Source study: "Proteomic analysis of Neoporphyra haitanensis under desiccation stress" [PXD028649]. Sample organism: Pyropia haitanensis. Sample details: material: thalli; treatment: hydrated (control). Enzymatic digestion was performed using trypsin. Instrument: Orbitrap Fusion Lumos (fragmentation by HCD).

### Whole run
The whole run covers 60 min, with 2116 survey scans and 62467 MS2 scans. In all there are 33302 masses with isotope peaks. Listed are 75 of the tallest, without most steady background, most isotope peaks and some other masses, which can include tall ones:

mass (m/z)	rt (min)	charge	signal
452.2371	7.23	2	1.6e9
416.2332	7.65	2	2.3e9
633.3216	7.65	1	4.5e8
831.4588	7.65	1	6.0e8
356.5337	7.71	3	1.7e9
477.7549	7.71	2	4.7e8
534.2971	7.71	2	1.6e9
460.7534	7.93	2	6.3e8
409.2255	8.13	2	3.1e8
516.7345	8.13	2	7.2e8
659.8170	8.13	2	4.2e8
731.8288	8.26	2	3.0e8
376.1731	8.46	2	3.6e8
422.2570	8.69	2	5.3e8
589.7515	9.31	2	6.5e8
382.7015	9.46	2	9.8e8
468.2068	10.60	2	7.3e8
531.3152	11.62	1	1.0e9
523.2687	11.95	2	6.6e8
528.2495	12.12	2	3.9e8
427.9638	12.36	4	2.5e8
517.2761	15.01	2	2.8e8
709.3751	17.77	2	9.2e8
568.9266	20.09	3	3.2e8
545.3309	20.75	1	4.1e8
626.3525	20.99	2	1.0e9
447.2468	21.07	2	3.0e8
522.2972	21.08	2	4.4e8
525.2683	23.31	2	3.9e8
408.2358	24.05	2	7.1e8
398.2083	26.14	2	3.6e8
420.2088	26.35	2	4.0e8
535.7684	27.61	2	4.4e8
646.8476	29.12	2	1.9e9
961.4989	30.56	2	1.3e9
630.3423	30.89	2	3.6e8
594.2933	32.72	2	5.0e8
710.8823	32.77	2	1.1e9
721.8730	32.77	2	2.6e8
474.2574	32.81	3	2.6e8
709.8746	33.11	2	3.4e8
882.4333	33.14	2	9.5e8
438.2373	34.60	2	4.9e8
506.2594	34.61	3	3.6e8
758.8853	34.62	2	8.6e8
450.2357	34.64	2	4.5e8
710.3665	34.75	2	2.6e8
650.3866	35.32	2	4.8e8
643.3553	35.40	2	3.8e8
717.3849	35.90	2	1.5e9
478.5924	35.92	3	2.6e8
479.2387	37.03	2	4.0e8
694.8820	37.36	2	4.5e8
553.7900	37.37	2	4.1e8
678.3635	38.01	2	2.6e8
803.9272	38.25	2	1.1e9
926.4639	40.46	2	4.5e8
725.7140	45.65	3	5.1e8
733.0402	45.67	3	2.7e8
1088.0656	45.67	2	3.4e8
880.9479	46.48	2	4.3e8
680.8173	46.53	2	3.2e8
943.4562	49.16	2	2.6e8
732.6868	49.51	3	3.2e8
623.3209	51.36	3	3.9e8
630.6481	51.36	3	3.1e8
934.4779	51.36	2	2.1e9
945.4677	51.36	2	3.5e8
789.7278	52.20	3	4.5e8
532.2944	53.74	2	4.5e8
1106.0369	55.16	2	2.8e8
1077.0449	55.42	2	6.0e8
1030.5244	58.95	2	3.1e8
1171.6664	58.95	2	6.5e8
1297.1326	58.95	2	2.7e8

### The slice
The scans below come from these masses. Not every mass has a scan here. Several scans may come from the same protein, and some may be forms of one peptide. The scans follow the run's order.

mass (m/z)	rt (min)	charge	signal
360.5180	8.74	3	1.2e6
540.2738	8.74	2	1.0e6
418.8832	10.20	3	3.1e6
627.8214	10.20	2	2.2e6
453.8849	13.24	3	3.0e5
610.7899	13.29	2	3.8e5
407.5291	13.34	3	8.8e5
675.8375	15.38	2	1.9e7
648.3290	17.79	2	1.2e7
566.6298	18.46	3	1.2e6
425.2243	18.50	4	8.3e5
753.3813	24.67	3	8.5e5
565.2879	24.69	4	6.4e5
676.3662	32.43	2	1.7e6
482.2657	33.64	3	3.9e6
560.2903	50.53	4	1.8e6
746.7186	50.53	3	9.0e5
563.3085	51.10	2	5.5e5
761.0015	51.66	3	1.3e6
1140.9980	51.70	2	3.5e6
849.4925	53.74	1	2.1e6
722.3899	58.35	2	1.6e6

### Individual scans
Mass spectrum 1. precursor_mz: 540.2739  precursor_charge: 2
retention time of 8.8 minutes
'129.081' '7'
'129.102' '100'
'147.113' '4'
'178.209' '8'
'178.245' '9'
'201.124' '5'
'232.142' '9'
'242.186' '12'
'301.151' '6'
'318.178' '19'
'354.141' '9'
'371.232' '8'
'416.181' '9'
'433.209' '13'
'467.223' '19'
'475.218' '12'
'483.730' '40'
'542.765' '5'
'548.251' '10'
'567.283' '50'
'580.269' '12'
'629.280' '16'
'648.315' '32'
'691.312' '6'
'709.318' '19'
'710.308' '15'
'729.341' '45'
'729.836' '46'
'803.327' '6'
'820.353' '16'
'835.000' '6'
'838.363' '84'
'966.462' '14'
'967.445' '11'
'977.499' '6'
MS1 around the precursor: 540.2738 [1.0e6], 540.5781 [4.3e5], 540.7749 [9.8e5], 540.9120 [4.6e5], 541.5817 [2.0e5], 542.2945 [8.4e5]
Candidates, best first:
* IKEEFDNGK | confident, 99%
From: Uncharacterized protein (I4F81_004902, A0ACC3BWU7, Pyropia yezoensis)
Identified fragments:
147.113  y1 +K
318.178  y3 +NG
433.209  y4 +D
580.269  y5 +F
709.318  y6 +E
838.363  y7 +E
966.462  y8 +K
483.730  y8^2
242.186  b2 +IK
371.232  b3 +E
467.223  b8^2
129.102  y1-H2O
301.151  y3-NH3
416.181  y4-NH3
691.312  y6-H2O
820.353  y7-H2O
475.218  y8-NH3^2

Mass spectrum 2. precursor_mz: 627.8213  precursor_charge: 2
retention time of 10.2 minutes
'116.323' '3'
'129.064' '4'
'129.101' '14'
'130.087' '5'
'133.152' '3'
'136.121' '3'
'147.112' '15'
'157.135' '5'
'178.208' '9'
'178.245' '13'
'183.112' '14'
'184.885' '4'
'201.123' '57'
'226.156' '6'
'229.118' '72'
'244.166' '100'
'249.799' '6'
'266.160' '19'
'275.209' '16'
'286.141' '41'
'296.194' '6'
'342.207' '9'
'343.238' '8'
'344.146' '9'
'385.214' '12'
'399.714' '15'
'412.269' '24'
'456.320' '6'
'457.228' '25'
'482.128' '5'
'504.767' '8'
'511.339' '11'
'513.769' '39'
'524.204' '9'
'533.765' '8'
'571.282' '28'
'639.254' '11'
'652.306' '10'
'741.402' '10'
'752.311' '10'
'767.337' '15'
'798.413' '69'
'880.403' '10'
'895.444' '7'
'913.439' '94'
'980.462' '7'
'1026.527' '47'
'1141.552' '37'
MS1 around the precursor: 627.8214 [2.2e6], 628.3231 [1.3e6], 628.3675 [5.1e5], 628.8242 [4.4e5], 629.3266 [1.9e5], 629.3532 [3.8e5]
Candidates, best first:
* LDLDGDDVHKK | confident, 99%
From: Uncharacterized protein (I4F81_004902, A0ACC3BWU7, Pyropia yezoensis)
Identified fragments:
147.112  y1 +K
275.209  y2 +K
412.269  y3 +H
511.339  y4 +V
741.402  y6 +DD
798.413  y7 +G
399.714  y7^2
913.439  y8 +D
1026.527  y9 +L
513.769  y9^2
1141.552  y10 +D
571.282  y10^2
229.118  b2 +LD
342.207  b3 +L
457.228  b4 +D
129.101  y1-H2O
130.087  y1-NH3
895.444  y8-H2O
504.767  y9-H2O^2
201.123  a2
266.160  HK internal
286.141  LDG internal
344.146  DLD internal

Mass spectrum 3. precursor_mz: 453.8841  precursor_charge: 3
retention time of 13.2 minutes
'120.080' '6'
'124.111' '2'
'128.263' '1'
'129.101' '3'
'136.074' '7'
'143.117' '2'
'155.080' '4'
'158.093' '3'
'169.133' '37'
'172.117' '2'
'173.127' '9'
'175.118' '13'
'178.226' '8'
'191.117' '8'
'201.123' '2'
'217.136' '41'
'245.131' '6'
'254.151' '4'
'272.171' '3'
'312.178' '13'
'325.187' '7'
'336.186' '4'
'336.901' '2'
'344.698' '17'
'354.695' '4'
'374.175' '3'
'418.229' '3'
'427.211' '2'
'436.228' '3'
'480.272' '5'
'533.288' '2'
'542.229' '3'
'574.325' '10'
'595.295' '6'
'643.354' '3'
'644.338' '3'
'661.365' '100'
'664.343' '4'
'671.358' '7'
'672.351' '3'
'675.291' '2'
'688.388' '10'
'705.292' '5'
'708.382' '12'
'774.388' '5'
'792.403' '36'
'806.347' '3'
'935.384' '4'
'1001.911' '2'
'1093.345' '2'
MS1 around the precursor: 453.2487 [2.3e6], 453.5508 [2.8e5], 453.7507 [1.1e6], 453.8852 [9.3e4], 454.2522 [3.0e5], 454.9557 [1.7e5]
Candidates, best first: none found

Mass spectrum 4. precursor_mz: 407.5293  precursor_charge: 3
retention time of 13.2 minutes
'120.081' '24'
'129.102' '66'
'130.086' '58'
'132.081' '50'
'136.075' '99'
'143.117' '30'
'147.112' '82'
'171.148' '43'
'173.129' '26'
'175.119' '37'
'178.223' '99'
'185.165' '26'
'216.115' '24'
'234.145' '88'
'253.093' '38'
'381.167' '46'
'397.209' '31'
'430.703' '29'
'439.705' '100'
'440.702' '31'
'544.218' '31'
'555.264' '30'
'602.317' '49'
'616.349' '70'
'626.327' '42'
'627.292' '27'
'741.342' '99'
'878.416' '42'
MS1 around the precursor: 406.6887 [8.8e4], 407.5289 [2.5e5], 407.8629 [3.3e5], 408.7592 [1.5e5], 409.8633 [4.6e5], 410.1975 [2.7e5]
Candidates, best first:
* VGWHDAGTYSK | confident, 99%
From: Cytosolic ascorbate peroxidase (APX, B3VT95, Pyropia haitanensis)
Identified fragments:
147.112  y1 +K
234.145  y2 +S
397.209  y3 +Y
741.342  y7
878.416  y8 +H
439.705  y8^2
130.086  y1-NH3
430.703  y8-H2O^2
129.102  a2
253.093  HD internal
381.167  GWH internal
136.075  immonium Y

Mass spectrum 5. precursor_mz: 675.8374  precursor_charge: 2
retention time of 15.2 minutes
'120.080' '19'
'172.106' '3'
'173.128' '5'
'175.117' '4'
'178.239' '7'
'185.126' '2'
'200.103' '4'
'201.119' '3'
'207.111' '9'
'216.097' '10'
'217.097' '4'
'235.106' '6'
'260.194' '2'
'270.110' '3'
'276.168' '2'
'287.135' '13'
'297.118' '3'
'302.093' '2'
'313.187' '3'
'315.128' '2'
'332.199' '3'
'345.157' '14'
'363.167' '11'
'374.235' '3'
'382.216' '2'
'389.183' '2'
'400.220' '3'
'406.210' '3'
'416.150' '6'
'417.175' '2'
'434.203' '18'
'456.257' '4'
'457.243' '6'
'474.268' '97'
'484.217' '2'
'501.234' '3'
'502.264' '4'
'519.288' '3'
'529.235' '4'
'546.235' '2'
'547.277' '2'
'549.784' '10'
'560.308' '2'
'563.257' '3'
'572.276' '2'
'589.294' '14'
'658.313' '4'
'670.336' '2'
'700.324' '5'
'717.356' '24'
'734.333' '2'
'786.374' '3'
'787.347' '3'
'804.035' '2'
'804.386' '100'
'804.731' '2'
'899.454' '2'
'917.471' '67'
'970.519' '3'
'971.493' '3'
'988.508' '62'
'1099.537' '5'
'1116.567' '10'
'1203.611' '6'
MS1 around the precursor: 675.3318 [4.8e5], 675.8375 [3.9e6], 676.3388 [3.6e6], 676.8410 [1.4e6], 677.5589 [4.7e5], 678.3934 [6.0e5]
Candidates, best first:
* FSQALSQDPTTR | confident, 99%
From: Photosystem I P700 chlorophyll a apoprotein A2 (psaB, Q1XDK3, Pyropia yezoensis)
Identified fragments:
175.117  y1 +R
276.168  y2 +T
474.268  y4 +PT
589.294  y5 +D
717.356  y6 +Q
804.386  y7 +S
917.471  y8 +L
988.508  y9 +A
1116.567  y10 +Q
1203.611  y11 +S
235.106  b2 +FS
363.167  b3 +Q
434.203  b4 +A
456.257  y4-H2O
457.243  y4-NH3
572.276  y5-NH3
700.324  y6-NH3
786.374  y7-H2O
899.454  y8-H2O
971.493  y9-NH3
1099.537  y10-NH3
549.784  y10-H2O^2
217.097  b2-H2O
345.157  b3-H2O
417.175  b4-NH3
207.111  a2
406.210  a4
172.106  QA-CO internal
200.103  QA internal
216.097  SQ internal
287.135  SQA internal
313.187  QAL internal
400.220  SQAL internal
120.080  immonium F

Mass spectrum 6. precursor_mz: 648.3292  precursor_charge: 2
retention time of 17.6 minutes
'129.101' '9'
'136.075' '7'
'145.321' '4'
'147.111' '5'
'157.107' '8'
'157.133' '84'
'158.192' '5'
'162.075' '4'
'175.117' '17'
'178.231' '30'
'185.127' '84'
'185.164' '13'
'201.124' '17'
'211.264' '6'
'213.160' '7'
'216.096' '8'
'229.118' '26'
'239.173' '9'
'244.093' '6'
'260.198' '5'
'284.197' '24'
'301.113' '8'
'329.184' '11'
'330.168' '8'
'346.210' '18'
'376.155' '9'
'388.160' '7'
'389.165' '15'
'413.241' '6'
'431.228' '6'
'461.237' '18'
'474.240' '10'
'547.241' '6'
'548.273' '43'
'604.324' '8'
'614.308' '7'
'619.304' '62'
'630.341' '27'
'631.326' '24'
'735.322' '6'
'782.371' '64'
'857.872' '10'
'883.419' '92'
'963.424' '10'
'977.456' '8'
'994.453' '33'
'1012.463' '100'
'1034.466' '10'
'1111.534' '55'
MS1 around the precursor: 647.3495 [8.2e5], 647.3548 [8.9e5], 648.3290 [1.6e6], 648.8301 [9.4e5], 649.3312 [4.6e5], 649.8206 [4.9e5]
Candidates, best first:
* ALVETYASDQAK | confident, 99%
From: Cytosolic ascorbate peroxidase (APX, B3VT95, Pyropia haitanensis)
Identified fragments:
147.111  y1 +K
346.210  y3 +QA
461.237  y4 +D
548.273  y5 +S
619.304  y6 +A
782.371  y7 +Y
883.419  y8 +T
1012.463  y9 +E
1111.534  y10 +V
185.127  b2 +AL
284.197  b3 +V
413.241  b4 +E
129.101  y1-H2O
201.124  y2-NH3
329.184  y3-NH3
994.453  y9-H2O
157.133  a2
185.164  LV-CO internal
213.160  LV internal
216.096  DQ-CO internal
229.118  VE internal
244.093  DQ internal
330.168  VET internal
136.075  immonium Y

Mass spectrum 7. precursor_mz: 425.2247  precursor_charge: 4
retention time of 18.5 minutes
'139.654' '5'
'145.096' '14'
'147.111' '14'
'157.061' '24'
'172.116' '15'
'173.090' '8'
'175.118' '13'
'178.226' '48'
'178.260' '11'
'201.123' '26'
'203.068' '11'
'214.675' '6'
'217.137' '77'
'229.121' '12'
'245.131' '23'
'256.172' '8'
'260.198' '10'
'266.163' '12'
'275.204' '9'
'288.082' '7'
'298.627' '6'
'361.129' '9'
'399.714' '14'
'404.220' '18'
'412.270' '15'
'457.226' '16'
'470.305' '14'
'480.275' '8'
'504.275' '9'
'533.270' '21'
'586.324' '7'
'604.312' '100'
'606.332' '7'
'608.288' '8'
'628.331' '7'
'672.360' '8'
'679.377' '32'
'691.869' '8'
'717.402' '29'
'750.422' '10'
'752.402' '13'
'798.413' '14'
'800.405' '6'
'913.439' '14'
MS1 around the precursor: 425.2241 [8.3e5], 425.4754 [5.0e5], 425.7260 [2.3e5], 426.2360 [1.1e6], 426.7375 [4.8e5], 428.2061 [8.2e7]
Relative to scan 2, this peptide measures about 443.24 Da heavier. The peaks in common include scan 2's y1, y2, y3, y7, y7^2 and y8. Moved by the same mass: scan 2's b2 to 672.360 (b6 here).
Candidates, best first:
* SDLKLDLDGDDVHKK | confident, 99%
From: Uncharacterized protein (I4F81_004902, A0ACC3BWU7, Pyropia yezoensis)
Identified fragments:
147.111  y1 +K
275.204  y2 +K
412.270  y3 +H
256.172  y4^2 +V
798.413  y7 +GDD
399.714  y7^2
913.439  y8 +D
457.226  y8^2
691.869  y12^2
203.068  b2 +SD
672.360  b6

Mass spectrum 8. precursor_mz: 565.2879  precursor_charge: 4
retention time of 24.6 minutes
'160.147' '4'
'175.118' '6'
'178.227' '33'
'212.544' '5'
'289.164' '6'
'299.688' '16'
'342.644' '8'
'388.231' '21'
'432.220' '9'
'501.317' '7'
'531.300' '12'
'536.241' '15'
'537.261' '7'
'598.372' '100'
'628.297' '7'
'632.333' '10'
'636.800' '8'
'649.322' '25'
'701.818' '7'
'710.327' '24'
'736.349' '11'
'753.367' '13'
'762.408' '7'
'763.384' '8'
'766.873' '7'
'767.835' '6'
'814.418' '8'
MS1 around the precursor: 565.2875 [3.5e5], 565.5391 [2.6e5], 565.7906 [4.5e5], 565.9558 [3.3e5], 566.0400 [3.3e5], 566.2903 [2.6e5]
Candidates, best first:
* KYEDISPTSHNM(ox)LQPLVNR | confident, 99%
From: Uncharacterized protein (I4F81_004902, A0ACC3BWU7, Pyropia yezoensis)
Identified fragments:
175.118  y1 +R
289.164  y2 +N
388.231  y3 +V
501.317  y4 +L
598.372  y5 +P
299.688  y5^2
536.241  b4
649.322  b5 +I
736.349  b6 +S
636.800  b11^2
710.327  b12^2 +M(ox)
766.873  b13^2 +L
753.367  y13-NH3^2
628.297  b11-NH3^2
701.818  b12-NH3^2

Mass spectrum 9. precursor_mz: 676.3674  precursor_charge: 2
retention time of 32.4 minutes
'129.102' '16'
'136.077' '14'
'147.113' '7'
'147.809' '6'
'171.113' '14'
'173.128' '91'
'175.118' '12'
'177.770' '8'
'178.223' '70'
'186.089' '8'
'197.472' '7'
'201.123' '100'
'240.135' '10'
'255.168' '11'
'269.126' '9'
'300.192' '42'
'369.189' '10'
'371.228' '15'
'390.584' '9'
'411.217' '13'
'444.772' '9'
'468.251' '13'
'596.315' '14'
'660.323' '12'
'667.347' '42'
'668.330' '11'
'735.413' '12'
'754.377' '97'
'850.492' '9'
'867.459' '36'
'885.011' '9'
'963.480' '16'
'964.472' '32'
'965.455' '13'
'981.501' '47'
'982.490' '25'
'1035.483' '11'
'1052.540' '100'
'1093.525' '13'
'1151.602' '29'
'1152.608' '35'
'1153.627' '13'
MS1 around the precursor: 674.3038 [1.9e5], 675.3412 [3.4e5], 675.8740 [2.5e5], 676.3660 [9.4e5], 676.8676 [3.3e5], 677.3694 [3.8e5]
Candidates, best first:
* SLVANLSAANTYK | confident, 99%
From: Uncharacterized protein (I4F81_006778, A0ACC3C366, Pyropia yezoensis)
Identified fragments:
147.113  y1 +K
667.347  y6
754.377  y7 +S
867.459  y8 +L
981.501  y9 +N
1052.540  y10 +A
1151.602  y11 +V
201.123  b2 +SL
300.192  b3 +V
371.228  b4 +A
129.102  y1-H2O
963.480  y9-H2O
964.472  y9-NH3
468.251  b5-NH3
173.128  a2
171.113  VA internal
186.089  AN internal
136.077  immonium Y
1152.608  y11+i

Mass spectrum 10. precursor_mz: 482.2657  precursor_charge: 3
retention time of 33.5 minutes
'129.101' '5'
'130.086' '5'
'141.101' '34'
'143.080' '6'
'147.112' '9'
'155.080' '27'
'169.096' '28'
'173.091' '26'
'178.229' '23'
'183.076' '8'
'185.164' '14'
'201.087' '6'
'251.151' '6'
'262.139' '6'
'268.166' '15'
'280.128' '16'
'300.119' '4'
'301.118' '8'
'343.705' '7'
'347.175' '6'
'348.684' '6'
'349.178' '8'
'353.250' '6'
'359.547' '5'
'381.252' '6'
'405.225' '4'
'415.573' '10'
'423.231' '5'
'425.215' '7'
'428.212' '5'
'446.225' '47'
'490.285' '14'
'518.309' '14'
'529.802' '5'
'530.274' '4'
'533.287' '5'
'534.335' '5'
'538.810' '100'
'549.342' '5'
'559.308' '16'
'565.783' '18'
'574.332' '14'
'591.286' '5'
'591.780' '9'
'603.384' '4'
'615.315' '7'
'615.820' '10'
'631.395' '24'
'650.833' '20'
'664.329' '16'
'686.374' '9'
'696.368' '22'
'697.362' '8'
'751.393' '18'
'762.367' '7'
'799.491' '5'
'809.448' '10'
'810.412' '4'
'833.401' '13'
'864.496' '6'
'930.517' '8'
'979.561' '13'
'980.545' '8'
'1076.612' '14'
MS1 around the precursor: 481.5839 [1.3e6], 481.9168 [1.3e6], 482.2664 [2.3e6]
Candidates, best first:
* EAPAPGLLHLPSDK | confident, 99%
From: Cytosolic ascorbate peroxidase (APX, B3VT95, Pyropia haitanensis)
Identified fragments:
147.112  y1 +K
262.139  y2 +D
349.178  y3 +S
446.225  y4 +P
559.308  y5 +L
696.368  y6 +H
348.684  y6^2
809.448  y7 +L
405.225  y7^2
979.561  y9 +GL
490.285  y9^2
1076.612  y10 +P
538.810  y10^2
574.332  y11^2 +A
415.573  y12^3 +P
201.087  b2 +EA
129.101  y1-H2O
130.086  y1-NH3
428.212  y4-H2O
529.802  y10-H2O^2
183.076  b2-H2O
280.128  b3-H2O
173.091  a2
141.101  AP-CO internal
155.080  PG internal
169.096  AP internal
251.151  LH internal
268.166  PGL internal
300.119  PSD internal
381.252  PGLL internal
518.309  PGLLH internal
549.342  PAPGLL internal
631.395  PGLLHL internal

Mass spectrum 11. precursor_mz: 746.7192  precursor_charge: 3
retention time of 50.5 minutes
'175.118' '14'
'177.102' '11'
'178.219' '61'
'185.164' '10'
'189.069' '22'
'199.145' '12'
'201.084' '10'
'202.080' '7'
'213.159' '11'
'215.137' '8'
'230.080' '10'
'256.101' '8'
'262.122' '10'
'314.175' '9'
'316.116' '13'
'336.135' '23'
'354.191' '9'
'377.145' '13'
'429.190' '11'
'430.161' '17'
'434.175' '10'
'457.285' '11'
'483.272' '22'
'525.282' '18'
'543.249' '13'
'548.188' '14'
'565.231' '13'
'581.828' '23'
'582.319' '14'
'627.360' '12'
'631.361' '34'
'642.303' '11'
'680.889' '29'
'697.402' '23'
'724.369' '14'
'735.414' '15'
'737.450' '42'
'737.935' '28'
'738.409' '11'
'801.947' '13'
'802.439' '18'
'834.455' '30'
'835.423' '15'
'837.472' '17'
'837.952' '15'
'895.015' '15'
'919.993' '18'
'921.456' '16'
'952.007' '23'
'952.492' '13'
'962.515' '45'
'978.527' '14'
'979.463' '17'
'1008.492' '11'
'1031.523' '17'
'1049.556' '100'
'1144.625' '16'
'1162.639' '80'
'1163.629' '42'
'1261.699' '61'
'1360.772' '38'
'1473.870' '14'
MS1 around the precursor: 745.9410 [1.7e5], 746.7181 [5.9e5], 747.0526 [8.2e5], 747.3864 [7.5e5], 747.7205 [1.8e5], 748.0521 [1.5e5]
Candidates, best first:
* MGFNDAEIVVLSGAHTLGAAHK | confident, 99%
From: Cytosolic ascorbate peroxidase (APX, B3VT95, Pyropia haitanensis)
Identified fragments:
483.272  y5
697.402  y7 +TL
834.455  y8 +H
962.515  y10 +GA
1049.556  y11 +S
525.282  y11^2
1162.639  y12 +L
581.828  y12^2
1261.699  y13 +V
631.361  y13^2
1360.772  y14 +V
680.889  y14^2
1473.870  y15 +I
801.947  y16^2 +E
837.472  y17^2 +A
952.007  y19^2 +ND
189.069  b2 +MG
336.135  b3 +F
1031.523  y11-H2O
1144.625  y12-H2O
548.188  b5-NH3
185.164  IV-CO internal
199.145  VV internal
213.159  IV internal
316.116  DAE internal
377.145  FND internal

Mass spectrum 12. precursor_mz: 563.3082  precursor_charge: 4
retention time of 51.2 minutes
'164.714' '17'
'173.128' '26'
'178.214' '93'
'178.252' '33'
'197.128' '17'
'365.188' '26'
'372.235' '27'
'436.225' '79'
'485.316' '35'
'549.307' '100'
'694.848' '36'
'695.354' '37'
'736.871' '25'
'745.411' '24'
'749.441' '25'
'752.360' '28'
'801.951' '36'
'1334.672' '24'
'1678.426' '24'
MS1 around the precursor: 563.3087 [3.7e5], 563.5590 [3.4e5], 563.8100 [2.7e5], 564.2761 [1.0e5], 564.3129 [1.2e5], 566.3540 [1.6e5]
Candidates, best first:
* IKEEFDNGKDLVLTVLAAM(ox)K | tentative, 60%
* something unlisted | tentative, 40%
From: Uncharacterized protein (I4F81_004902, A0ACC3BWU7, Pyropia yezoensis), if the peptide is right
Identified fragments:
365.188  y3 +AM(ox)K
436.225  y4 +A
549.307  y5 +L
694.848  b12^2
695.354  b12^2+i

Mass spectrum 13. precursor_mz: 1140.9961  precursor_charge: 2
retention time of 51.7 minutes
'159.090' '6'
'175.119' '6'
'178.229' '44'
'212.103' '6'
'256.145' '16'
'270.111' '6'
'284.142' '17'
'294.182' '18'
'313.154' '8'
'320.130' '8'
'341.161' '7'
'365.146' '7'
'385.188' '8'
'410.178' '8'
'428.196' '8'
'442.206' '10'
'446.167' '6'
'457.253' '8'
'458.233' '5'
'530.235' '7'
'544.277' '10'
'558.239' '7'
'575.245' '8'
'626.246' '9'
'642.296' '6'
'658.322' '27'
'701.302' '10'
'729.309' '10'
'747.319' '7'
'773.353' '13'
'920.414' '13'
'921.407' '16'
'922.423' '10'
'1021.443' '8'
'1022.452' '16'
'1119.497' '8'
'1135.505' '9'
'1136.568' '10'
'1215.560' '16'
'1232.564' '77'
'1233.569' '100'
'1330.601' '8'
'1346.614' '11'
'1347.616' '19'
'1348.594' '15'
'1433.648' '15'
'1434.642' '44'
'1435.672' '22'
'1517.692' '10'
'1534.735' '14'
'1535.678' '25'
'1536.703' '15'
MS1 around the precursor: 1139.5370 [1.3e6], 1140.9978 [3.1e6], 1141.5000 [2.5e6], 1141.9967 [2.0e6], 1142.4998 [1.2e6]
Candidates, best first:
* SGFDGPWTSNPNTFDNSYFK | confident, 99%
From: Cytosolic ascorbate peroxidase (APX, B3VT95, Pyropia haitanensis)
Identified fragments:
294.182  y2 +FK
457.253  y3 +Y
544.277  y4 +S
658.322  y5 +N
773.353  y6 +D
920.414  y7 +F
1021.443  y8 +T
1135.505  y9 +N
1232.564  y10 +P
1346.614  y11 +N
1433.648  y12 +S
747.319  b7
446.167  b5-H2O
729.309  b7-H2O
270.111  DGP internal
313.154  PNT internal
341.161  GPW internal
365.146  NSY internal
385.188  PWT internal
575.245  PNTFD internal
159.090  immonium W
1233.569  y10+i

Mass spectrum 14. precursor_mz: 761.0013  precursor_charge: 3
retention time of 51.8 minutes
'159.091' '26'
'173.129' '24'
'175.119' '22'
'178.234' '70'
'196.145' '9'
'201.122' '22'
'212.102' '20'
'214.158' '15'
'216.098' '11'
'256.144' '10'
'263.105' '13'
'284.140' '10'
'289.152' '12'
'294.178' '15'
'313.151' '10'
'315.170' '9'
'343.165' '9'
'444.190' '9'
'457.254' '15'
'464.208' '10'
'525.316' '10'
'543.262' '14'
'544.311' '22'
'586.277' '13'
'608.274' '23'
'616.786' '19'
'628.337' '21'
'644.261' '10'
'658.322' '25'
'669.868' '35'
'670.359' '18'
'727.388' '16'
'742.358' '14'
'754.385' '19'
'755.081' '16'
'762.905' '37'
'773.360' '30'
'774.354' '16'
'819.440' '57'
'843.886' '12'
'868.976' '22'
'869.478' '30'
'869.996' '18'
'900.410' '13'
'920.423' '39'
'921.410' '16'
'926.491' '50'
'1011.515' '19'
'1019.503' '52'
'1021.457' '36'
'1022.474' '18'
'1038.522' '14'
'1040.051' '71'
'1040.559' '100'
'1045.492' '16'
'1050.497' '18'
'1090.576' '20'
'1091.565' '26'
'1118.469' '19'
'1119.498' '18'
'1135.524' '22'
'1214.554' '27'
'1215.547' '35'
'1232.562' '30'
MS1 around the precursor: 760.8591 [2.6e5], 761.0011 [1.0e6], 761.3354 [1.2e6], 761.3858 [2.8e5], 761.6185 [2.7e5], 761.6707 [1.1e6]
The same neutral mass as scan 13, at another charge and at about the same time. Recurring here: scan 13's y2, y3, y5, y6, y7, y8, y9 and y10.
Candidates, best first:
* SGFDGPWTSNPNTFDNSYFK | fairly confident, 90%
From: Cytosolic ascorbate peroxidase (APX, B3VT95, Pyropia haitanensis)
Identified fragments:
294.178  y2 +FK
457.254  y3 +Y
658.322  y5 +NS
773.360  y6 +D
920.423  y7 +F
1021.457  y8 +T
1135.524  y9 +N
1232.562  y10 +P
616.786  y10^2
1118.469  y9-NH3
1214.554  y10-H2O
1215.547  y10-NH3
608.274  y10-NH3^2
900.410  y15-H2O^2
313.151  PNT internal
159.091  immonium W

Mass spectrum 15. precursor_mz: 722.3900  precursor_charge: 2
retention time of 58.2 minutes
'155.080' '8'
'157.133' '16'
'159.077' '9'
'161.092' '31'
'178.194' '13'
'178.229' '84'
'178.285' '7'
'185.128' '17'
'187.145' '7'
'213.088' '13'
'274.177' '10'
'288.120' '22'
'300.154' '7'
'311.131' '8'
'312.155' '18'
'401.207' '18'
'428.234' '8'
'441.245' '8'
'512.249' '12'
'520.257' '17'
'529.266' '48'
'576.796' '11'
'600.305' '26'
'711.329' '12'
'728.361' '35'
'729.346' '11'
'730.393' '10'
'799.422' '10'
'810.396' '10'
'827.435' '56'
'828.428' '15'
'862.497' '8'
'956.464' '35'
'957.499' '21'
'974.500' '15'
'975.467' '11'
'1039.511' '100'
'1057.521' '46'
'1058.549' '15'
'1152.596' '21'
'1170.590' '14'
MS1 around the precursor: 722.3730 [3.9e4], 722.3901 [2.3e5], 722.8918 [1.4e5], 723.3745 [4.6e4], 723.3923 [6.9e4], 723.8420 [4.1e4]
Candidates, best first:
* TGELQAQVETLLAA | confident, 99%
From: Glutaredoxin (ORF107, M9PR12, Pyropia haitanensis)
Identified fragments:
161.092  y2 +AA
274.177  y3 +L
159.077  b2 +TG
288.120  b3 +E
401.207  b4 +L
529.266  b5 +Q
600.305  b6 +A
728.361  b7 +Q
827.435  b8 +V
956.464  b9 +E
1057.521  b10 +T
1170.590  b11 +L
711.329  b7-NH3
810.396  b8-NH3
1039.511  b10-H2O
1152.596  b11-H2O
157.133  LA-CO internal
185.128  LA internal
300.154  GEL internal
441.245  LQAQ internal

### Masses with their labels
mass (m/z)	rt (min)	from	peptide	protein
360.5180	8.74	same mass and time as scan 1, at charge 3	IKEEFDNGK	Uncharacterized protein (A0ACC3BWU7)
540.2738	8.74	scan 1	IKEEFDNGK	Uncharacterized protein (A0ACC3BWU7)
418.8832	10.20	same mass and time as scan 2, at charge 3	LDLDGDDVHKK	Uncharacterized protein (A0ACC3BWU7)
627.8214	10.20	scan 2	LDLDGDDVHKK	Uncharacterized protein (A0ACC3BWU7)
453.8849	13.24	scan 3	unknown	-
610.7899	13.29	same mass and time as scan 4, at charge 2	VGWHDAGTYSK	APX
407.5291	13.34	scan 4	VGWHDAGTYSK	APX
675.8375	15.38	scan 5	FSQALSQDPTTR	psaB
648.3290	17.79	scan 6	ALVETYASDQAK	APX
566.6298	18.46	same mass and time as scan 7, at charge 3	SDLKLDLDGDDVHKK	Uncharacterized protein (A0ACC3BWU7)
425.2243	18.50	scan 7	SDLKLDLDGDDVHKK	Uncharacterized protein (A0ACC3BWU7)
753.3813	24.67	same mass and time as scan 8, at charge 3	KYEDISPTSHNM(ox)LQPLVNR	Uncharacterized protein (A0ACC3BWU7)
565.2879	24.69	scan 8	KYEDISPTSHNM(ox)LQPLVNR	Uncharacterized protein (A0ACC3BWU7)
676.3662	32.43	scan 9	SLVANLSAANTYK	Uncharacterized protein (A0ACC3C366)
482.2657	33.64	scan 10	EAPAPGLLHLPSDK	APX
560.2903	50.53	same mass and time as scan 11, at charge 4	MGFNDAEIVVLSGAHTLGAAHK	APX
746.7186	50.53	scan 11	MGFNDAEIVVLSGAHTLGAAHK	APX
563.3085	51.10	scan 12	IKEEFDNGKDLVLTVLAAM(ox)K (uncertain)	Uncharacterized protein (A0ACC3BWU7), if the peptide is right
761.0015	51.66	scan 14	SGFDGPWTSNPNTFDNSYFK	APX
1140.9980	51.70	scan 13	SGFDGPWTSNPNTFDNSYFK	APX
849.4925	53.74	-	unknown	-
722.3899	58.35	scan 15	TGELQAQVETLLAA	ORF107

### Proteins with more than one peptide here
- Scans 1, 2, 7 and 8: 4 peptides of Uncharacterized protein (I4F81_004902, A0ACC3BWU7, Pyropia yezoensis). These scans cover residues 64-82 and 107-130 of its 152 residues. Scan 12 may belong here too.
- Scans 4, 6, 10, 11, 13 and 14: 5 peptides of Cytosolic ascorbate peroxidase (APX, B3VT95, Pyropia haitanensis). These scans cover residues 29-39, 140-161, 164-183, 188-201 and 211-222 of its 242 residues.